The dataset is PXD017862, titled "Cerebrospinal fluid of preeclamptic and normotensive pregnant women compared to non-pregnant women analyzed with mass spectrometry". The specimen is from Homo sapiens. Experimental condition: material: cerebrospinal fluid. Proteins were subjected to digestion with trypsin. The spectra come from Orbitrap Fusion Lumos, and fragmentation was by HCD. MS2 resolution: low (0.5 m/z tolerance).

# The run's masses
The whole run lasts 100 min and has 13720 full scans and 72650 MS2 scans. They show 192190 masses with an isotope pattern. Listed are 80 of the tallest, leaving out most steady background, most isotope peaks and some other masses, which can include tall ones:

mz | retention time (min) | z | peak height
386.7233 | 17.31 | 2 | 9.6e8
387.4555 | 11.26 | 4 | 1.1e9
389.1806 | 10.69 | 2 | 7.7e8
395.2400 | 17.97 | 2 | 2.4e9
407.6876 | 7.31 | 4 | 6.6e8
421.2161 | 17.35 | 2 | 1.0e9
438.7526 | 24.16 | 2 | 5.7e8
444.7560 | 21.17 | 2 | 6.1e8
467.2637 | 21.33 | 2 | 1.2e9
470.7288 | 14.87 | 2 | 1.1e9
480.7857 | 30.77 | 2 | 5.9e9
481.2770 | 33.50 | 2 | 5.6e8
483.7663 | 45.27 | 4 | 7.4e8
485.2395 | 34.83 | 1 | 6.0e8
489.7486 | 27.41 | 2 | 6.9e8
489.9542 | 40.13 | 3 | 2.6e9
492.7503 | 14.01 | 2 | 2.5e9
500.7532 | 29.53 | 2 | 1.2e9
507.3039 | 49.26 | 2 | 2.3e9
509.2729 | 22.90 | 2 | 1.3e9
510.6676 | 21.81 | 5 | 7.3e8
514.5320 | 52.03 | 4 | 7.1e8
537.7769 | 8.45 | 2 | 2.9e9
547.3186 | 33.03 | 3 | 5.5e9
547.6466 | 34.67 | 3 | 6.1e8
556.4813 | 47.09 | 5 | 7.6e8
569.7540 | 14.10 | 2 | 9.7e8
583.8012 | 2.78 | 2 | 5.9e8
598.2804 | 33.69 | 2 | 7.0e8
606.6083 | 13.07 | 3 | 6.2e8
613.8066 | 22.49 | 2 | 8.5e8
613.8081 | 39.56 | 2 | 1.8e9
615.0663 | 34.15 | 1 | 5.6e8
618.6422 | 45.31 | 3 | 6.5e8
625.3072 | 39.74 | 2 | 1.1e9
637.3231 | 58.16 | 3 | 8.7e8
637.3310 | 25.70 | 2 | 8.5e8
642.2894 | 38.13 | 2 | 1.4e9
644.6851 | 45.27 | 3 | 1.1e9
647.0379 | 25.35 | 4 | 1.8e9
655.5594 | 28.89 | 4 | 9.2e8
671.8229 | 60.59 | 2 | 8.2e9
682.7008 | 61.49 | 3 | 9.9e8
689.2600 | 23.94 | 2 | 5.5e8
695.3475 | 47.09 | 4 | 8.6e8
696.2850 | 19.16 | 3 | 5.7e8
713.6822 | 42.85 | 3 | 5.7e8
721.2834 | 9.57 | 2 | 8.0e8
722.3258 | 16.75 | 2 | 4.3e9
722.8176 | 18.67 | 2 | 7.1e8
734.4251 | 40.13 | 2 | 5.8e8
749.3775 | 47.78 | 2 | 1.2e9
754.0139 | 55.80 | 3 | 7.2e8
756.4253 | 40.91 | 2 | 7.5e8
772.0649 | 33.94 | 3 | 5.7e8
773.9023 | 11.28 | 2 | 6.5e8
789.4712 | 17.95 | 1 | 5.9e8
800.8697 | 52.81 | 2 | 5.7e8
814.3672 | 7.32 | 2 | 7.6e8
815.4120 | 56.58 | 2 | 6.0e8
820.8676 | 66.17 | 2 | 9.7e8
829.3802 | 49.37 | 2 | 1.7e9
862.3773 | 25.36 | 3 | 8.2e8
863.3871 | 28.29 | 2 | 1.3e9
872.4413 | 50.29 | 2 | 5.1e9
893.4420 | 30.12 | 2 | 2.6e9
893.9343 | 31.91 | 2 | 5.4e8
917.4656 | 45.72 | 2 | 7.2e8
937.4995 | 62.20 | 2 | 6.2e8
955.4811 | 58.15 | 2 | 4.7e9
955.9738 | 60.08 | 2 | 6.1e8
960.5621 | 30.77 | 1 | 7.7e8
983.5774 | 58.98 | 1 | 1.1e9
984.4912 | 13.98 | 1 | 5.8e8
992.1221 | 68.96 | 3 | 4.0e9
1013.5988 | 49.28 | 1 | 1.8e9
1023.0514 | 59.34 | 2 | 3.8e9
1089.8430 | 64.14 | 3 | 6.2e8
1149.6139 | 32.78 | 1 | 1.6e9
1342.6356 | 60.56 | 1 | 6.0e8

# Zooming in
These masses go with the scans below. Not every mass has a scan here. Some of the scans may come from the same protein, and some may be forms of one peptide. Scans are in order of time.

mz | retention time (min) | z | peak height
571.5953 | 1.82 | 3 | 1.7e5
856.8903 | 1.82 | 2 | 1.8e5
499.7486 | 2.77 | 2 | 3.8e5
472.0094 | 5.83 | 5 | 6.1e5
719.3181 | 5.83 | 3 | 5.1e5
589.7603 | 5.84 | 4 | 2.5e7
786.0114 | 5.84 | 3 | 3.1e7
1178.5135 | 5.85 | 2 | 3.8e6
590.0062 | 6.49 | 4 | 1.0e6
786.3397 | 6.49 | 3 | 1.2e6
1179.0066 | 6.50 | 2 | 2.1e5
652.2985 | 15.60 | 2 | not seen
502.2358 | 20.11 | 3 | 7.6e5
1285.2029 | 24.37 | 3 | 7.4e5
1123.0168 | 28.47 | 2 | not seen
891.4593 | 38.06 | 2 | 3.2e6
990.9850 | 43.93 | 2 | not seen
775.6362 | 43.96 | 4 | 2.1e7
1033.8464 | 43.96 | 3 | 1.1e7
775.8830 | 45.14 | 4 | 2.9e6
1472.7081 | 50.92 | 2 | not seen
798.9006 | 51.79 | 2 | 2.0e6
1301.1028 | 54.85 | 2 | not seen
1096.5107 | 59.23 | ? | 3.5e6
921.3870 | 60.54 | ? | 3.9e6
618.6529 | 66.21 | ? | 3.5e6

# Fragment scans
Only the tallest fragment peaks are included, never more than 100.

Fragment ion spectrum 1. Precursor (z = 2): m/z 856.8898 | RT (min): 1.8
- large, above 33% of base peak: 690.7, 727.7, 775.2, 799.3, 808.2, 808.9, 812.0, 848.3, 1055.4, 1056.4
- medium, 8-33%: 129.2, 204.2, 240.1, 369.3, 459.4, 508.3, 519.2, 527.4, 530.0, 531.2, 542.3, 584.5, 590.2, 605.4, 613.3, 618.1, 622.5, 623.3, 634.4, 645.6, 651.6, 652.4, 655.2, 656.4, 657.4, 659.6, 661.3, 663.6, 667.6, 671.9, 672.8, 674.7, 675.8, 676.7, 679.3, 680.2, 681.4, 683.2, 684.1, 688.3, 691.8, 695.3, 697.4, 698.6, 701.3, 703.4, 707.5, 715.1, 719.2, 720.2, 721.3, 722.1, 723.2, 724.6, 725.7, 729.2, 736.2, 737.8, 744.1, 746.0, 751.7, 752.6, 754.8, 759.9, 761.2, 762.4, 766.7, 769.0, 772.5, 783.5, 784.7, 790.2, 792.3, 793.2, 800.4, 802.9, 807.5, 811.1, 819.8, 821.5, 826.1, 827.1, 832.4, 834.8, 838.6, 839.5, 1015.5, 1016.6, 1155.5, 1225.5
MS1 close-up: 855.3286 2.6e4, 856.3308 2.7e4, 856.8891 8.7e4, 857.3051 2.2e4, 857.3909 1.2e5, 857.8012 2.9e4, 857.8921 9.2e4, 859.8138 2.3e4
Candidates, best first:
#1 EKETAVSTEDDSHHK (good, 95%)
Protein: SPARC-like protein 1 (SPARCL1, Q14515)
Identified fragments:
ion	m/z
y1-H2O	129.2
b2-H2O	240.1
y4	508.3
a5	531.2
b5-NH3	542.3
y5	623.3
precursor-H2O++	848.3
y9	1055.4
y9 iso1	1056.4
y11	1225.5

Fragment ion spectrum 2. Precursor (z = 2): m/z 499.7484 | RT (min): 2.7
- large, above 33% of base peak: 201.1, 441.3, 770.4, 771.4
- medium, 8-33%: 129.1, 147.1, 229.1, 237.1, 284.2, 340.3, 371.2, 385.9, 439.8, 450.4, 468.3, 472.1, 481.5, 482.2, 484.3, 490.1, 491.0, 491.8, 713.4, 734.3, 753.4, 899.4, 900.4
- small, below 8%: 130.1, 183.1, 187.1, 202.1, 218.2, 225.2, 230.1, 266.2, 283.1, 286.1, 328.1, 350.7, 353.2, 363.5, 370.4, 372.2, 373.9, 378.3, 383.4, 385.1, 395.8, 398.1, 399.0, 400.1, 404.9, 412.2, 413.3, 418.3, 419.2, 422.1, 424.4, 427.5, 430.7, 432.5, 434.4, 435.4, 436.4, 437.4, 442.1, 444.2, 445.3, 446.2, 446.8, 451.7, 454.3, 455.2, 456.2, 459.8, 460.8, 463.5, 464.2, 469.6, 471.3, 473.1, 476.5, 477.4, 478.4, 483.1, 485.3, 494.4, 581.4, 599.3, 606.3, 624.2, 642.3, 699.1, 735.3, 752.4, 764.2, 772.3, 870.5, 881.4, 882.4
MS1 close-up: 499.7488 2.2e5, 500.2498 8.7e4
Candidates, best first:
#1 VQ(deam)GNDISHK (firm, 99%)
Protein: V-set and transmembrane domain-containing protein 2A (VSTM2A, Q8TAG5)
Identified fragments:
ion	m/z
y1-H2O	129.1
y1	147.1
a2	201.1
b2	229.1
y2	284.2
b3	286.1
y3	371.2
y7++	385.9
y8-H2O++	441.3
y8++	450.4
y4	484.3
precursor-H2O++	491.0
y5	599.3
y6	713.4
y7-H2O	752.4
y7-NH3	753.4
y7	770.4
y7 iso1	771.4
y8-H2O	881.4
y8	899.4
y8 iso1	900.4

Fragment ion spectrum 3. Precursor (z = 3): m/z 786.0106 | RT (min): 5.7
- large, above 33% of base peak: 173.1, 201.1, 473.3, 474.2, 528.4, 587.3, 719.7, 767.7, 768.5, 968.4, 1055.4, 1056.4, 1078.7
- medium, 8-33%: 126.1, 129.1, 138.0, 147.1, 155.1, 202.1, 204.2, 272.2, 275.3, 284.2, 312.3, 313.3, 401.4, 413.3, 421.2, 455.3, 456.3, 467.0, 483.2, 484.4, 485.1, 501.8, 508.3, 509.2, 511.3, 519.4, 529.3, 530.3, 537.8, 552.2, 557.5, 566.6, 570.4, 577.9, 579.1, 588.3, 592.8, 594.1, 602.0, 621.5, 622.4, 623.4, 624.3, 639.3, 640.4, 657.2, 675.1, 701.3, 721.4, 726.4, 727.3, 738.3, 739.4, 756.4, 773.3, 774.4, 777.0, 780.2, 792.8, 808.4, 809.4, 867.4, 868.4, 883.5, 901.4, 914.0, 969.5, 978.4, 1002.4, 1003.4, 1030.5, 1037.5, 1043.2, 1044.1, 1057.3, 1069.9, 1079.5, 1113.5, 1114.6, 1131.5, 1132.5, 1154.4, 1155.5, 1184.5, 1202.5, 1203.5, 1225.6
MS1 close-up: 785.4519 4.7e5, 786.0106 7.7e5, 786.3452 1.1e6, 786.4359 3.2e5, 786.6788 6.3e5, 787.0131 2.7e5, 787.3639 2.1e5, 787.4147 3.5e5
Relative to scan 1, the neutral mass is about 643.24 Da heavier. Shared peaks include that scan's y4, y5, y9 and y11.
Candidates, best first:
#1 AEAEENEKETAVSTEDDSHHK (firm, 99%)
Protein: SPARC-like protein 1 (SPARCL1, Q14515)
Identified fragments:
ion	m/z
y1	147.1
a2	173.1
b2	201.1
b3	272.2
y2	284.2
y5++	312.3
y3	421.2
y4	508.3
y4 iso1	509.2
y9++	528.4
y10++	577.9
b11-H2O++	592.8
b11++	602.0
y5	623.4
y5 iso1	624.3
y6	738.3
y6 iso1	739.4
b7	773.3
precursor-H2O+++	780.2
y7	867.4
y7 iso1	868.4
b8	901.4
y16++	914.0
y8	968.4
y17++	978.4
a9	1002.4
b9	1030.5
y18++	1043.2
y9	1055.4
y9 iso1	1056.4
y19++	1078.7
b10	1131.5
b10 iso1	1132.5
y10	1154.4
y10 iso1	1155.5
b11-H2O	1184.5
b11	1202.5
b11 iso1	1203.5
y11	1225.6

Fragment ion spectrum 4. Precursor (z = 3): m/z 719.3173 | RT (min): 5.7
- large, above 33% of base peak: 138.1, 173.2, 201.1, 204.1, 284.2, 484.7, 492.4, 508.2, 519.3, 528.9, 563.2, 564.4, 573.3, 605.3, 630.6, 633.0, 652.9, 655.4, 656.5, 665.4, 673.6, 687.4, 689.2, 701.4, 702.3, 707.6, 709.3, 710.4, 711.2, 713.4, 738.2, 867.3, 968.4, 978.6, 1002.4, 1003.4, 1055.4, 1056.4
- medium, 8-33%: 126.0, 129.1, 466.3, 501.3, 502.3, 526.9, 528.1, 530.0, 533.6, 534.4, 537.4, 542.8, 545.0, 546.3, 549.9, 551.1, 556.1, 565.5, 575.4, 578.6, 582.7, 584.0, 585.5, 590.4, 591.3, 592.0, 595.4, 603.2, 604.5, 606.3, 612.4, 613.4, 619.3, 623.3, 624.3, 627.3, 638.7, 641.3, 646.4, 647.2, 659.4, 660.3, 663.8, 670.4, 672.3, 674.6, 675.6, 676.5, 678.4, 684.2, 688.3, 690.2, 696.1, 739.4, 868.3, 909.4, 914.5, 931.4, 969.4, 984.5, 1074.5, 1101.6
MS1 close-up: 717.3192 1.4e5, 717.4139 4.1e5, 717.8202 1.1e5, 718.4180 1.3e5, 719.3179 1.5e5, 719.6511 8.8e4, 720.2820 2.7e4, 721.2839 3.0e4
Relative to scan 3, the neutral mass is about 200.08 Da lighter. The two peak together, so the shorter may have broken off the longer in the ion source. The peaks in common include scan 3's y4, y5, y6, y7, y8, y9, y9++ and y17++. Moved by the same mass: that scan's b10 to 931.4 (b8 here), b11 to 1002.4 (b9 here).
Candidates, best first:
#1 AEENEKETAVSTEDDSHHK (firm, 99%)
Protein: SPARC-like protein 1 (SPARCL1, Q14515)
Identified fragments:
ion	m/z
y1-H2O	129.1
a2	173.2
b2	201.1
y2	284.2
b8++	466.3
y4	508.2
y9++	528.1
y11++	613.4
y5	623.3
y17+++	652.9
y12++	663.8
b6-NH3	684.2
precursor-H2O+++	713.4
y6	738.2
y7	867.3
y7 iso1	868.3
b8	931.4
y8	968.4
y8 iso1	969.4
y17++	978.6
b9	1002.4
b9 iso1	1003.4
y9	1055.4
y9 iso1	1056.4
b10	1101.6

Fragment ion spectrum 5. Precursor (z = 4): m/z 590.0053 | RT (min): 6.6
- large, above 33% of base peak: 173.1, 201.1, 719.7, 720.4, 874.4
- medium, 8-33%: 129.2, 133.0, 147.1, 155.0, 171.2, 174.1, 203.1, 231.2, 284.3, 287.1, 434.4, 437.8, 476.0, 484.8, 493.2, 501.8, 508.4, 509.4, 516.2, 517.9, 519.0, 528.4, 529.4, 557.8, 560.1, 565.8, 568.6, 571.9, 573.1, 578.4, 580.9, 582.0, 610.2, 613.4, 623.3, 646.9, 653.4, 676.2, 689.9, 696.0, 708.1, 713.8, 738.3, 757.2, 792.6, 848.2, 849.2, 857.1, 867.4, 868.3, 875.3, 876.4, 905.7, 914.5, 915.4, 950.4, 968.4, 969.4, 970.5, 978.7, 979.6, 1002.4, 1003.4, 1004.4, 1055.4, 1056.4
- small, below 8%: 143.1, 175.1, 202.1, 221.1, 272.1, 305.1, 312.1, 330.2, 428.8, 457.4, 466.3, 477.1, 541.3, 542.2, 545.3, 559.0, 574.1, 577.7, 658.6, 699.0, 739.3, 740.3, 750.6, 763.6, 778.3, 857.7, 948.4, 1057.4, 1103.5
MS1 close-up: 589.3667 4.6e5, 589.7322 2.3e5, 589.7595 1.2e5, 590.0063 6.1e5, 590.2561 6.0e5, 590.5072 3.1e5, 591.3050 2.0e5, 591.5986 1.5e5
Compared with scan 3, the neutral mass is about 0.98 Da heavier. Recurring here: scan 3's y5, y5++, y6, y7, y8, y9, y9++ and y10++.
Candidates, best first:
#1 AEAEEN(deam)EKETAVSTEDDSHHK (good, 90%)
Protein: SPARC-like protein 1 (SPARCL1, Q14515)
Identified fragments:
ion	m/z
y1	147.1
a2	173.1
b2	201.1
b3	272.1
y2	284.3
y5++	312.1
y7++	434.4
y8++	484.8
y4	508.4
b9++	516.2
y9++	528.4
b10-H2O++	557.8
y10++	577.7
y11++	613.4
y5	623.3
y19+++	719.7
y6	738.3
y6 iso1	739.3
y14++	792.6
y15++	857.1
y7	867.4
y7 iso1	868.3
a8	874.4
y16++	914.5
y8-H2O	950.4
y8	968.4
y8 iso1	969.4
a9	1003.4
y9	1055.4
y9 iso1	1056.4

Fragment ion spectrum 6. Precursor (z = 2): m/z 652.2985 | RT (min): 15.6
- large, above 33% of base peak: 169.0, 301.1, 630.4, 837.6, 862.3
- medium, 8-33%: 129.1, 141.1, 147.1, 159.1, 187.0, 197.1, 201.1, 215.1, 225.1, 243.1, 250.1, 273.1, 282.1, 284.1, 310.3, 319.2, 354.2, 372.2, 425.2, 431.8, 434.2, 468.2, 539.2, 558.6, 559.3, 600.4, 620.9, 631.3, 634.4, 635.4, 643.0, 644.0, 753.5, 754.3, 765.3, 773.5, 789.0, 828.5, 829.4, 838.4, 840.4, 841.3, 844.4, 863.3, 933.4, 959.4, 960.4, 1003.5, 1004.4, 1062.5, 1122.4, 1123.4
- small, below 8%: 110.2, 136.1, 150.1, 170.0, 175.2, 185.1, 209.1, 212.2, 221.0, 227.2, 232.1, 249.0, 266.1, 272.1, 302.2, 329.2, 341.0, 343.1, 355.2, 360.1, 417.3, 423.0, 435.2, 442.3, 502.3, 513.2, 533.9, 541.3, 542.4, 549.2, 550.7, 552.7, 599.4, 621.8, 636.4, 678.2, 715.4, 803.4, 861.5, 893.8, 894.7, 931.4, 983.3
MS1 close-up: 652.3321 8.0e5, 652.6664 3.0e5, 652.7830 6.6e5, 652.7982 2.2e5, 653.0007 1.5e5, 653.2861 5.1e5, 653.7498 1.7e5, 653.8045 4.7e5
Candidates, best first:
#1 DANYGELQEHK (firm, 99%)
Protein: V-set and transmembrane domain-containing protein 2A (VSTM2A, Q8TAG5)
Identified fragments:
ion	m/z
imm. H	110.2
y1-H2O	129.1
imm. Y	136.1
y1	147.1
a2	159.1
b2-H2O	169.0
b2	187.0
y2-H2O	266.1
a3	273.1
y2 or b3-NH3	284.1
b3	301.1
y8++	502.3
y4	541.3
y9++	559.3
y7	840.4
y7 iso1	841.3
y8	1003.5
y8 iso1	1004.4

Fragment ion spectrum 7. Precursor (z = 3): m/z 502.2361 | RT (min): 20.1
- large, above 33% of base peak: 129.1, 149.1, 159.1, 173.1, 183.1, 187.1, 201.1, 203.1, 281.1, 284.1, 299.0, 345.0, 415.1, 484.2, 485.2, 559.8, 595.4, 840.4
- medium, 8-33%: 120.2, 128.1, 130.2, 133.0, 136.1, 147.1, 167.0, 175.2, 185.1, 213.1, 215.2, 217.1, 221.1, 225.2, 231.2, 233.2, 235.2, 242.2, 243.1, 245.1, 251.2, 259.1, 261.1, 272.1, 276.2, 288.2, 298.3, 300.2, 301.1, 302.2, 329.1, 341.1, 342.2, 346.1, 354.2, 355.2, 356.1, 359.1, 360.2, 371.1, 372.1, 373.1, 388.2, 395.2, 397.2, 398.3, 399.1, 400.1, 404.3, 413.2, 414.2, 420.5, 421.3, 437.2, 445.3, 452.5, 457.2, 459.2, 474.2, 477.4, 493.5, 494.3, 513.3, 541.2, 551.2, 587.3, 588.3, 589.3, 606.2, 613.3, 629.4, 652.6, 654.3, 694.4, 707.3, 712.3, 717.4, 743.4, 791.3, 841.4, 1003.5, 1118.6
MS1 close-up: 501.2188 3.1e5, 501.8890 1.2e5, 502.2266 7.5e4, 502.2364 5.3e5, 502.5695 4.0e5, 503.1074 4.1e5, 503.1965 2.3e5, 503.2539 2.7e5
Relative to scan 6, this peptide measures about 201.10 Da heavier. The peaks in common include scan 6's y1, y4, y7, y8 and y9++.
Candidates, best first:
#1 VTDAN(deam)YGELQEHK (good, 95%)
Protein: V-set and transmembrane domain-containing protein 2A (VSTM2A, Q8TAG5)
Identified fragments:
ion	m/z
y1-H2O	129.1
imm. Y	136.1
y1	147.1
a2	173.1
b2-H2O	183.1
b2	201.1
y7+++	281.1
y2	284.1
a3	288.2
y3-H2O	395.2
y3	413.2
b5-H2O	484.2
y4	541.2
y9++	559.8
y10++	595.4
y5	654.3
y7	840.4
y7 iso1	841.4
y8	1003.5
y9	1118.6

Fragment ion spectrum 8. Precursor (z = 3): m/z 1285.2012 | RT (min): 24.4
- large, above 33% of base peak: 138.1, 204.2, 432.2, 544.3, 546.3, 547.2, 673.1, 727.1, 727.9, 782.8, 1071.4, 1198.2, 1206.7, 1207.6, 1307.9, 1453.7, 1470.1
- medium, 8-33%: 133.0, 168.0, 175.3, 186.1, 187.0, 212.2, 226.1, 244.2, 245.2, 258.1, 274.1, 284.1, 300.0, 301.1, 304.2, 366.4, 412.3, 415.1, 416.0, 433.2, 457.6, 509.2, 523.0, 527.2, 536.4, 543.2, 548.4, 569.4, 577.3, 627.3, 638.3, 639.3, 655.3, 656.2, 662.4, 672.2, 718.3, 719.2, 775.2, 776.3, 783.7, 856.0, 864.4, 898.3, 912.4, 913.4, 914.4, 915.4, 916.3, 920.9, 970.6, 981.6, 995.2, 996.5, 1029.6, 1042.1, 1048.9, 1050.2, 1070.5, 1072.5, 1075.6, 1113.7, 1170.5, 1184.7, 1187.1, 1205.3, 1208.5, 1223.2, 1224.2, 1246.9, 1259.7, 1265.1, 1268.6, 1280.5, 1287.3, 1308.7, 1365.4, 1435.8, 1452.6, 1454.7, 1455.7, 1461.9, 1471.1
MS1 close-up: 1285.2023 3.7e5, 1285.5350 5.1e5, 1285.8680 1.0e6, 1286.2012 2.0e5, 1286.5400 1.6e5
Candidates, best first:
#1 DQGNQ(deam)EQDPNISNGEEEEEKEPGEVGTHNDNQ(deam)ER (speculative, 20%)
#2 DQGNQ(deam)EQDPNISNGEEEEEKEPGEVGTHNDN(deam)QER (speculative, 15%)
#3 DQGN(deam)QEQDPNISNGEEEEEKEPGEVGTHNDN(deam)QER (speculative, 15%)
#4 DQGN(deam)QEQDPNISNGEEEEEKEPGEVGTHNDNQ(deam)ER (speculative, 10%)
#5 none of these (tentative, 40%)
Protein: SPARC-like protein 1 (SPARCL1, Q14515), if the peptide is right
Identified fragments, assuming the first:
ion	m/z
b2	244.2
b3-NH3	284.1
b3	301.1
y2	304.2
b4	415.1
y3	433.2
b5-NH3	527.2
y9++	536.4
b5	544.3
y4	547.2
y5	662.4
b6	673.1
y6	776.3
y15++	856.0
y7	913.4
b8	916.3
y8-H2O or b9-NH3	996.5
y9	1071.4
y10	1170.5
y23++	1307.9
y13	1453.7
y13 iso1	1454.7
y26++	1470.1

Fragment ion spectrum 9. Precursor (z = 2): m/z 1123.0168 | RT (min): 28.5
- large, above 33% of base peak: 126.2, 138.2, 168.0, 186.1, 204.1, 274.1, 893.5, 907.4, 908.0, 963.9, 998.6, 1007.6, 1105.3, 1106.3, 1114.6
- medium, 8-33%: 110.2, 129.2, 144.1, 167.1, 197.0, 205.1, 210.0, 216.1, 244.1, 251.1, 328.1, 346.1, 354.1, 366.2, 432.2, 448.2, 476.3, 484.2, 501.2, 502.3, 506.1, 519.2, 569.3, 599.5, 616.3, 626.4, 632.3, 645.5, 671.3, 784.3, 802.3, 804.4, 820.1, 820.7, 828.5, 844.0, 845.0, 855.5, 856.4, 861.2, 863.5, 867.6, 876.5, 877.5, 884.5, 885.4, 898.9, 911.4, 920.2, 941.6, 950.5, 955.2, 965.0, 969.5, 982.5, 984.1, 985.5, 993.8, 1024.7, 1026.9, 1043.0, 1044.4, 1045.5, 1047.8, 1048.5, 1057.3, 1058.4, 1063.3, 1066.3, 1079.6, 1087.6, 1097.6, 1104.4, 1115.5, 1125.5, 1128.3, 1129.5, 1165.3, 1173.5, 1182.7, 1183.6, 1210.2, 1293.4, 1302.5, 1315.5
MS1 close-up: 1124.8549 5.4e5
Candidates, best first:
#1 SSSQELGLKDQEDSDGHLSVN (firm, 99%)
Protein: SPARC-like protein 1 (SPARCL1, Q14515)
Identified fragments:
ion	m/z
imm. H	110.2
b3-H2O	244.1
y4	432.2
b5-H2O	501.2
b5-NH3	502.3
b5	519.2
y5	569.3
y6	626.4
b6	632.3
b7-H2O	671.3
b8-H2O	784.3
b8	802.3
y8	828.5
b17++	907.4
b18++	963.9
b19++	1007.6
b10	1045.5
y20++	1079.6
b11	1173.5
b12	1302.5
y12	1315.5

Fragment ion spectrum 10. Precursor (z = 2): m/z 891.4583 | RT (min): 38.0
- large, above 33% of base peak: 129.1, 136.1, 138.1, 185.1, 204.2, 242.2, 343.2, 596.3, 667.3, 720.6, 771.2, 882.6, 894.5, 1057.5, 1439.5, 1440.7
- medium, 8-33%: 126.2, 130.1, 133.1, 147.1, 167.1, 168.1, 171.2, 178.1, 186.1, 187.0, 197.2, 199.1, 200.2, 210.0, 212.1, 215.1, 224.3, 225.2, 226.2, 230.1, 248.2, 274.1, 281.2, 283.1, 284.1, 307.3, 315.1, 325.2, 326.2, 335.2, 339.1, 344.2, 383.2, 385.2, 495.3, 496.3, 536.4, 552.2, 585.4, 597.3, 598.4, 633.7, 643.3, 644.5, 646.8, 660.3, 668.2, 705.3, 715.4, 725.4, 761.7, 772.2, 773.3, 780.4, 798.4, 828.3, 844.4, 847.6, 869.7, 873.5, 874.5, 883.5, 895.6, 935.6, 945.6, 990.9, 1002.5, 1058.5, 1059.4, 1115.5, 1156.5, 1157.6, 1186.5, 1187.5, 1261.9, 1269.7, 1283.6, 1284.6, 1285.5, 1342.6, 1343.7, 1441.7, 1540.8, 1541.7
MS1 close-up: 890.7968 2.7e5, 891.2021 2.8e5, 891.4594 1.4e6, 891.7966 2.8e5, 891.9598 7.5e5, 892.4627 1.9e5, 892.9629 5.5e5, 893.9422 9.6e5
Candidates, best first:
#1 KLTPGEVYNLATC(cam)STK (firm, 99%)
Protein: Neuronal pentraxin-1 (NPTX1, Q15818)
Identified fragments:
ion	m/z
y1-H2O	129.1
imm. Y	136.1
y1	147.1
b2-H2O	224.3
b2	242.2
y2	248.2
b3-H2O	325.2
y3	335.2
b3	343.2
y4	495.3
y5	596.3
y5 iso1	597.3
a6	598.4
y11++	643.3
y6	667.3
y6 iso1	668.2
y13++	720.6
b7	725.4
y14++	771.2
y7	780.4
precursor-H2O++	882.6
y8	894.5
y8 iso1	895.6
b9	1002.5
y9	1057.5
y9 iso1	1058.5
y10	1156.5
y10 iso1	1157.6
b11	1186.5
b12-H2O	1269.7
y11	1285.5
y12	1342.6
y12 iso1	1343.7
y13	1439.5
y13 iso1	1440.7
y14	1540.8
y14 iso1	1541.7

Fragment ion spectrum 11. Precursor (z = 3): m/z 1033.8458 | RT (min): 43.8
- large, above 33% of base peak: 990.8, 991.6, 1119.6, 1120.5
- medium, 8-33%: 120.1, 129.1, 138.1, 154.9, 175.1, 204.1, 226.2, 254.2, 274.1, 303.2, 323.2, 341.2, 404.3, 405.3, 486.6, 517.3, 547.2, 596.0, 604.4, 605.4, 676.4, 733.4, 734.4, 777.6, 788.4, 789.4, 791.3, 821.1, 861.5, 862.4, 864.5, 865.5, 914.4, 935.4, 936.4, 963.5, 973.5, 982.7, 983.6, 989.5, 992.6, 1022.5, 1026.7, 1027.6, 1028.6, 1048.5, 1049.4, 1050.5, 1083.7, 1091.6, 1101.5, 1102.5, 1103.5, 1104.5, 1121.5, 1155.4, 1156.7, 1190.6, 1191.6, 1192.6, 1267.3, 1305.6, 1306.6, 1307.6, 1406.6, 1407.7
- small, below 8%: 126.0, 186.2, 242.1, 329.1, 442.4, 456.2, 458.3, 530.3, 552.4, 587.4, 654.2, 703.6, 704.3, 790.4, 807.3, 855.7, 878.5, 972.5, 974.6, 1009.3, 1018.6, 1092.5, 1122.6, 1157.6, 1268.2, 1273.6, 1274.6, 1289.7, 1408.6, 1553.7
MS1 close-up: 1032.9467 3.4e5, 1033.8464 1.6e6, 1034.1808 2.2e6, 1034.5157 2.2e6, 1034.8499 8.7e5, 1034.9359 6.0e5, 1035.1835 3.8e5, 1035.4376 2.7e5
Candidates, best first:
#1 KLSENTDFLAPGVSSFTDSNQQESITKR (firm, 99%)
Protein: SPARC-like protein 1 (SPARCL1, Q14515)
Identified fragments:
ion	m/z
imm. F	120.1
y1	175.1
b2	242.1
y2	303.2
b3	329.1
y3	404.3
y3 iso1	405.3
b4	458.3
y4	517.3
y9++	552.4
y5-NH3	587.4
y10++	596.0
y5	604.4
y5 iso1	605.4
y6	733.4
b7	788.4
y14++	821.1
y7	861.5
y7 iso1	862.4
y15++	864.5
y16++	914.4
b8	935.4
b8 iso1	936.4
y8-NH3	972.5
y8	989.5
y18++	990.8
y19++	1026.7
b9	1048.5
a10	1091.6
b10-H2O	1101.5
b10-NH3	1102.5
y9	1103.5
y9 iso1	1104.5
b10	1119.6
b10 iso1	1120.5
y21++	1156.7
y10	1190.6
y10 iso1	1191.6
b12	1273.6
b12 iso1	1274.6
y11	1305.6
y11 iso1	1306.6
y12	1406.6
y12 iso1	1407.7
y13	1553.7

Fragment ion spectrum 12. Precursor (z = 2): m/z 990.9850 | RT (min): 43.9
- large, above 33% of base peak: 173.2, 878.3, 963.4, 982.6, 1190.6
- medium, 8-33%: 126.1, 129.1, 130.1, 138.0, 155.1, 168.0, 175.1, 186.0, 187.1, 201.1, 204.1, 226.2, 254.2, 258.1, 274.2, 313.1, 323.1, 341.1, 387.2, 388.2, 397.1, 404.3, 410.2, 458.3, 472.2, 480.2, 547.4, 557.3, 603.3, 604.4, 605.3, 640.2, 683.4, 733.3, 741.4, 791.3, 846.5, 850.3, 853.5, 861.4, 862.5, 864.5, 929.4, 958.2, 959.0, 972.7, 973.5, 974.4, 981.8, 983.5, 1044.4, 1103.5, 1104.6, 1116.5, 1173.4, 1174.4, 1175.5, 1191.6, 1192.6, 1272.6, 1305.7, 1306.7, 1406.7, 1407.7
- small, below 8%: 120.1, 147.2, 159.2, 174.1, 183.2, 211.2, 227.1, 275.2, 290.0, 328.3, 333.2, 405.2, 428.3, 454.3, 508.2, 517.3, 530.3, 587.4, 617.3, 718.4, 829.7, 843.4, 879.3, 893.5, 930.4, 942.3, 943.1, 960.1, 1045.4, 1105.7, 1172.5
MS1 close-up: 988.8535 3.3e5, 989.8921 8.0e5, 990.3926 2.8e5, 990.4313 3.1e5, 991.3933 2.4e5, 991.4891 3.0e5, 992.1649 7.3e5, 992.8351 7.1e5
Compared with scan 11, this peptide measures about 1118.56 Da lighter. Shared peaks include that scan's y5, y6, y7, y9, y10, y11, y12 and y15++. Moved by the same mass: scan 11's b12 to 155.1 (b2 here).
Candidates, best first:
#1 PGVSSFTDSNQQESITKR (firm, 99%)
Protein: SPARC-like protein 1 (SPARCL1, Q14515)
Identified fragments:
ion	m/z
imm. F	120.1
b2	155.1
y1	175.1
a3	226.2
b3	254.2
b4-H2O	323.1
b4	341.1
y3-NH3	387.2
y3	404.3
b5-H2O	410.2
b5	428.3
y4	517.3
a6	547.4
b6-H2O	557.3
y5-NH3	587.4
y5	604.4
y6	733.3
b8	791.3
y7	861.4
y7 iso1	862.5
y15++	864.5
b9	878.3
b9 iso1	879.3
y9	1103.5
y10	1190.6
y10 iso1	1191.6
y11	1305.7
y12	1406.7
y12 iso1	1407.7

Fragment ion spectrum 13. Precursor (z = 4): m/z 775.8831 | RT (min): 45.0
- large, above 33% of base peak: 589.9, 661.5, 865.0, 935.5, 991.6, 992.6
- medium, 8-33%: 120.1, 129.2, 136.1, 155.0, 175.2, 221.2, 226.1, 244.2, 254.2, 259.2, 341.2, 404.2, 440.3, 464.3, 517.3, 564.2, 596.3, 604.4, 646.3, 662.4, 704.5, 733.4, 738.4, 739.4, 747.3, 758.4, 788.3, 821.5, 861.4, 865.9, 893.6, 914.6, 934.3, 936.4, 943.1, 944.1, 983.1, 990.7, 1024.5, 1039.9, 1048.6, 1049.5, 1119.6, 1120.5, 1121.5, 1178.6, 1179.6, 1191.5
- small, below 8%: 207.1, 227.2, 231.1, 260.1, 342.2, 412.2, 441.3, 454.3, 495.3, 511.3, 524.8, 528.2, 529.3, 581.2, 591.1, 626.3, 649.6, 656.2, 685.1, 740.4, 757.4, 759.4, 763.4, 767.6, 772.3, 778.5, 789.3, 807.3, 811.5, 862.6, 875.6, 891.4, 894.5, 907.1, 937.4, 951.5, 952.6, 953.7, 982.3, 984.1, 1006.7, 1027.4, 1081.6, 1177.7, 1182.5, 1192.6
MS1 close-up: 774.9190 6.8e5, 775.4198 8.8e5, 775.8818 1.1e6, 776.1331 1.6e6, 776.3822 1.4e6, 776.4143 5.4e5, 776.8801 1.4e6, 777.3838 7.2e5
Candidates, best first:
#1 KLSENTDFLAPGVSSFTDSNQ(deam)QESITKR (tentative, 40%)
#2 KLSENTDFLAPGVSSFTDSN(deam)QQESITKR (speculative, 35%)
#3 KLSENTDFLAPGVSSFTDSNQQ(deam)ESITKR (speculative, 20%)
Protein: SPARC-like protein 1 (SPARCL1, Q14515)
Identified fragments, assuming the first:
ion	m/z
imm. F	120.1
y1	175.2
y4++	259.2
y3	404.2
b4-H2O	440.3
y4	517.3
b9++	524.8
y10++	596.3
y5	604.4
y18+++	661.5
y12++	704.5
y6	733.4
b7	788.3
b7 iso1	789.3
y14++	821.5
y7	861.4
y7 iso1	862.6
y15++	865.0
y16++	914.6
b8	935.5
b8 iso1	936.4
y17++	943.1
y8	990.7
y18++	991.6
b9	1048.6
b9 iso1	1049.5
b10	1119.6
y10	1191.5
y10 iso1	1192.6

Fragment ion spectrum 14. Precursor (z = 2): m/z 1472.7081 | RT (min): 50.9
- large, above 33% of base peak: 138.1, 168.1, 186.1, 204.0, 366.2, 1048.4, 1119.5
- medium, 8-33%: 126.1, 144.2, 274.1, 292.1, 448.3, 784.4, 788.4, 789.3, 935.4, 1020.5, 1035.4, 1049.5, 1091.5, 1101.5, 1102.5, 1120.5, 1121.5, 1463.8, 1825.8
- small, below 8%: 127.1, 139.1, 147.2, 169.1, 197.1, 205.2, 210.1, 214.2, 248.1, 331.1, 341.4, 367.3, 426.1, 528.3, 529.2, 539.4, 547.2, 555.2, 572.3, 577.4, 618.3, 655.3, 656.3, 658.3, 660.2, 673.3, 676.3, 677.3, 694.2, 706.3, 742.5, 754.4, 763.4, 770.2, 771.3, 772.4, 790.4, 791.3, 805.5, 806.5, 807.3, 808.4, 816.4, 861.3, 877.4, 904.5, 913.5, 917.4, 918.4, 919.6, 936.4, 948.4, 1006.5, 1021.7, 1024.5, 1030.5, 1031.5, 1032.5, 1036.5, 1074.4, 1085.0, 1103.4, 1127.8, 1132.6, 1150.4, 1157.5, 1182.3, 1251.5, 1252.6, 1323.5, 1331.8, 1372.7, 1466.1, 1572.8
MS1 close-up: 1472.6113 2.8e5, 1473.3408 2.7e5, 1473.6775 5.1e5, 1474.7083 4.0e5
Compared with scan 11, the neutral mass is about 155.11 Da lighter. Recurring here: scan 11's b7, b8, b9 and b10. Moved by the same mass: that scan's y7 to 706.3 (y6 here), y9 to 948.4 (y8 here), y10 to 1035.4 (y9 here), y11 to 1150.4 (y10 here), y12 to 1251.5 (y11 here).
Candidates, best first:
#1 KLSENTDFLAPGVSSFTDSNQQ(deam)ESITK (fair, 65%)
#2 KLSENTDFLAPGVSSFTDSNQ(deam)QESITK (speculative, 25%)
#3 KLSENTDFLAPGVSSFTDSN(deam)QQESITK (speculative, 10%)
Protein: SPARC-like protein 1 (SPARCL1, Q14515)
Identified fragments, assuming the first:
ion	m/z
y1	147.2
a2	214.2
y2	248.1
y4	448.3
b5-NH3	555.2
b5	572.3
y5	577.4
b6-H2O	655.3
b6	673.3
y6	706.3
b7	788.4
b7 iso1	789.3
y7-H2O	816.4
y17++	913.5
b8-H2O	917.4
b8	935.4
b8 iso1	936.4
y8	948.4
a9	1020.5
b9-H2O	1030.5
y9	1035.4
y9 iso1	1036.5
b9	1048.4
b9 iso1	1049.5
a10	1091.5
b10-H2O	1101.5
b10-NH3	1102.5
b10-NH3 iso1	1103.4
b10	1119.5
b10 iso1	1120.5
y10	1150.4
y11	1251.5
y11 iso1	1252.6
b13	1372.7
precursor-H2O++	1463.8
y14	1572.8
y17	1825.8

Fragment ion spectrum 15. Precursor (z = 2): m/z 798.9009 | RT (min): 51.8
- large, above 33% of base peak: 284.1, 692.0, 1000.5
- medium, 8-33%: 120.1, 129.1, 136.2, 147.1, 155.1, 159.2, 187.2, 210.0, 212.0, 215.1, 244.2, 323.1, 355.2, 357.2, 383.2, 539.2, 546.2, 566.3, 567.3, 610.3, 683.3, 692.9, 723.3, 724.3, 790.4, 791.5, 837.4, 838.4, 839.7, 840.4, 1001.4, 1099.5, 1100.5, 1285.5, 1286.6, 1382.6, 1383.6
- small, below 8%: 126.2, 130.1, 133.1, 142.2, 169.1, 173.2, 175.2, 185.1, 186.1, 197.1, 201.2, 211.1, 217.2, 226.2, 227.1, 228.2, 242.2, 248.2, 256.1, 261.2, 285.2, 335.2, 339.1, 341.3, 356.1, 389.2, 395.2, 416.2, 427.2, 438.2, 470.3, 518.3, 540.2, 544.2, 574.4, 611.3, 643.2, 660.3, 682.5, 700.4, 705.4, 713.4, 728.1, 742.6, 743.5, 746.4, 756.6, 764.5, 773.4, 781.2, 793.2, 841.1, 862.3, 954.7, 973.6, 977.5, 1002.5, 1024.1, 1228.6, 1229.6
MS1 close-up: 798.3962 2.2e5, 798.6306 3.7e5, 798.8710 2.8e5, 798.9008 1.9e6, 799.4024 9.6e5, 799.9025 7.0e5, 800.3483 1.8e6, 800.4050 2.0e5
Relative to scan 10, this peptide measures about 185.11 Da lighter. Recurring here: scan 10's y1, y2 and y3.
Candidates, best first:
#1 LTPGEVYNLATCSTK (firm, 99%)
Protein: Neuronal pentraxin-1 (NPTX1, Q15818)
Identified fragments:
ion	m/z
y1-H2O	129.1
imm. Y	136.2
y1	147.1
a2	187.2
b2-H2O	197.1
b2	215.1
y2	248.2
a3	284.1
y3	335.2
y4	438.2
a5	470.3
y5	539.2
y5 iso1	540.2
y6	610.3
y6 iso1	611.3
y13++	692.0
y7-H2O	705.4
y7	723.3
y8	837.4
y8 iso1	838.4
y9	1000.5
y9 iso1	1001.4
y10	1099.5
y10 iso1	1100.5
y11	1228.6
y11 iso1	1229.6
y12	1285.5
y12 iso1	1286.6
y13	1382.6
y13 iso1	1383.6

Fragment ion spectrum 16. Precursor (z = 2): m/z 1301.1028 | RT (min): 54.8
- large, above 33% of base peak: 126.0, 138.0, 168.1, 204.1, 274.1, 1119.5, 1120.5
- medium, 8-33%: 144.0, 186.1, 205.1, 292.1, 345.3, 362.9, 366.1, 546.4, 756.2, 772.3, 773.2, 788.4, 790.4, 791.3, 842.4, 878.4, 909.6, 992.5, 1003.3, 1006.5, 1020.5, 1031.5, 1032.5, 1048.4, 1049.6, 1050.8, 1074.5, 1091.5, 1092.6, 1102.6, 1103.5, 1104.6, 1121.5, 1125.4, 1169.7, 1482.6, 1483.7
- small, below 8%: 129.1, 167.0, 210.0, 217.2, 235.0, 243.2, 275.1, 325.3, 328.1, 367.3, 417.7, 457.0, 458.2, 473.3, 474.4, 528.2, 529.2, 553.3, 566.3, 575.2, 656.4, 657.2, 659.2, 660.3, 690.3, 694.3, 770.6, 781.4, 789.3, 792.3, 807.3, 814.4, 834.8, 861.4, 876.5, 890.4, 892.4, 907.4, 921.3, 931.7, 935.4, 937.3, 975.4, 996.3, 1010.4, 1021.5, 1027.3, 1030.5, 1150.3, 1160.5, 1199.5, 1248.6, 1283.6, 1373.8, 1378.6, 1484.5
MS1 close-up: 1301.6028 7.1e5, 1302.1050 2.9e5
Compared with scan 11, this peptide measures about 498.32 Da lighter. Recurring here: scan 11's b7, b8, b9 and b10. Moved by the same mass: scan 11's y6 to 235.0 (y2 here), y7 to 362.9 (y3 here), y11 to 807.3 (y7 here).
Candidates, best first:
#1 KLSENTDFLAPGVSSFTDSNQQES (good, 90%)
Protein: SPARC-like protein 1 (SPARCL1, Q14515)
Identified fragments:
ion	m/z
y2-H2O	217.2
y2	235.0
y3	362.9
y4-H2O	473.3
b6-NH3	656.4
b7	788.4
y7-NH3	790.4
y7	807.3
y8-H2O	890.4
a8	907.4
b8	935.4
a9	1020.5
b9-H2O	1030.5
b9-NH3	1031.5
b9	1048.4
b9 iso1	1049.6
a10	1091.5
b10-NH3	1102.6
b10-NH3 iso1	1103.5
b10	1119.5
b10 iso1	1120.5
y10-NH3	1125.4
b11-NH3	1199.5
y14	1482.6
y14 iso1	1483.7

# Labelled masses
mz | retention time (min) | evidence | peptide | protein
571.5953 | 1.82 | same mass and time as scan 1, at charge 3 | EKETAVSTEDDSHHK | SPARCL1
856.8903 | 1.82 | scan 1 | EKETAVSTEDDSHHK | SPARCL1
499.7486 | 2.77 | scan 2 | VQ(deam)GNDISHK | VSTM2A
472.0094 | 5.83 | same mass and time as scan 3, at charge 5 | AEAEENEKETAVSTEDDSHHK | SPARCL1
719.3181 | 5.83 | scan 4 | AEENEKETAVSTEDDSHHK | SPARCL1
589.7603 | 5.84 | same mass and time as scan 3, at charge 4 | AEAEENEKETAVSTEDDSHHK | SPARCL1
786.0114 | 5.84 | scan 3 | AEAEENEKETAVSTEDDSHHK | SPARCL1
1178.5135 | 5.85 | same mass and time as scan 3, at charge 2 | AEAEENEKETAVSTEDDSHHK | SPARCL1
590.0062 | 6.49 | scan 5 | AEAEEN(deam)EKETAVSTEDDSHHK | SPARCL1
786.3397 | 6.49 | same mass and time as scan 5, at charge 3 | AEAEEN(deam)EKETAVSTEDDSHHK | SPARCL1
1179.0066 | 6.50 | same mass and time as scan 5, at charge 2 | AEAEEN(deam)EKETAVSTEDDSHHK | SPARCL1
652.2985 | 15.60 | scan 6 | DANYGELQEHK | VSTM2A
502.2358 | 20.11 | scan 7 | VTDAN(deam)YGELQEHK | VSTM2A
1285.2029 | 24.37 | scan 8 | DQGNQ(deam)EQDPNISNGEEEEEKEPGEVGTHNDNQ(deam)ER (only a guess) | SPARCL1, if the peptide is right
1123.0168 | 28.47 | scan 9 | SSSQELGLKDQEDSDGHLSVN | SPARCL1
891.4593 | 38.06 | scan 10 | KLTPGEVYNLATC(cam)STK | NPTX1
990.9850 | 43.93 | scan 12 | PGVSSFTDSNQQESITKR | SPARCL1
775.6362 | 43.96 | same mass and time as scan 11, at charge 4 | KLSENTDFLAPGVSSFTDSNQQESITKR | SPARCL1
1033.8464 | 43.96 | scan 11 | KLSENTDFLAPGVSSFTDSNQQESITKR | SPARCL1
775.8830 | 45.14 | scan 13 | KLSENTDFLAPGVSSFTDSNQ(deam)QESITKR (site uncertain) | SPARCL1
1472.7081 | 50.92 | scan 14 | KLSENTDFLAPGVSSFTDSNQQ(deam)ESITK (site uncertain) | SPARCL1
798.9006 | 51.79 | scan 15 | LTPGEVYNLATCSTK | NPTX1
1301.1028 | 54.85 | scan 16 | KLSENTDFLAPGVSSFTDSNQQES | SPARCL1
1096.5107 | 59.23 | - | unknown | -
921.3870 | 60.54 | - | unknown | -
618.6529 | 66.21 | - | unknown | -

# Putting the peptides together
- Scans 1, 3, 4, 5, 9, 11, 12, 13, 14 and 16: 8 peptides of SPARC-like protein 1 (SPARCL1, Q14515). These scans cover residues 47-67, 90-110 and 133-160 of its 664 residues. Scan 8 may belong here too.
- Scans 2, 6 and 7: 3 peptides of V-set and transmembrane domain-containing protein 2A (VSTM2A, Q8TAG5). These scans cover residues 103-111 and 129-141 of its 236 residues.
- Scans 10 and 15: 2 peptides of Neuronal pentraxin-1 (NPTX1, Q15818). These scans cover residues 385-400 of its 432 residues.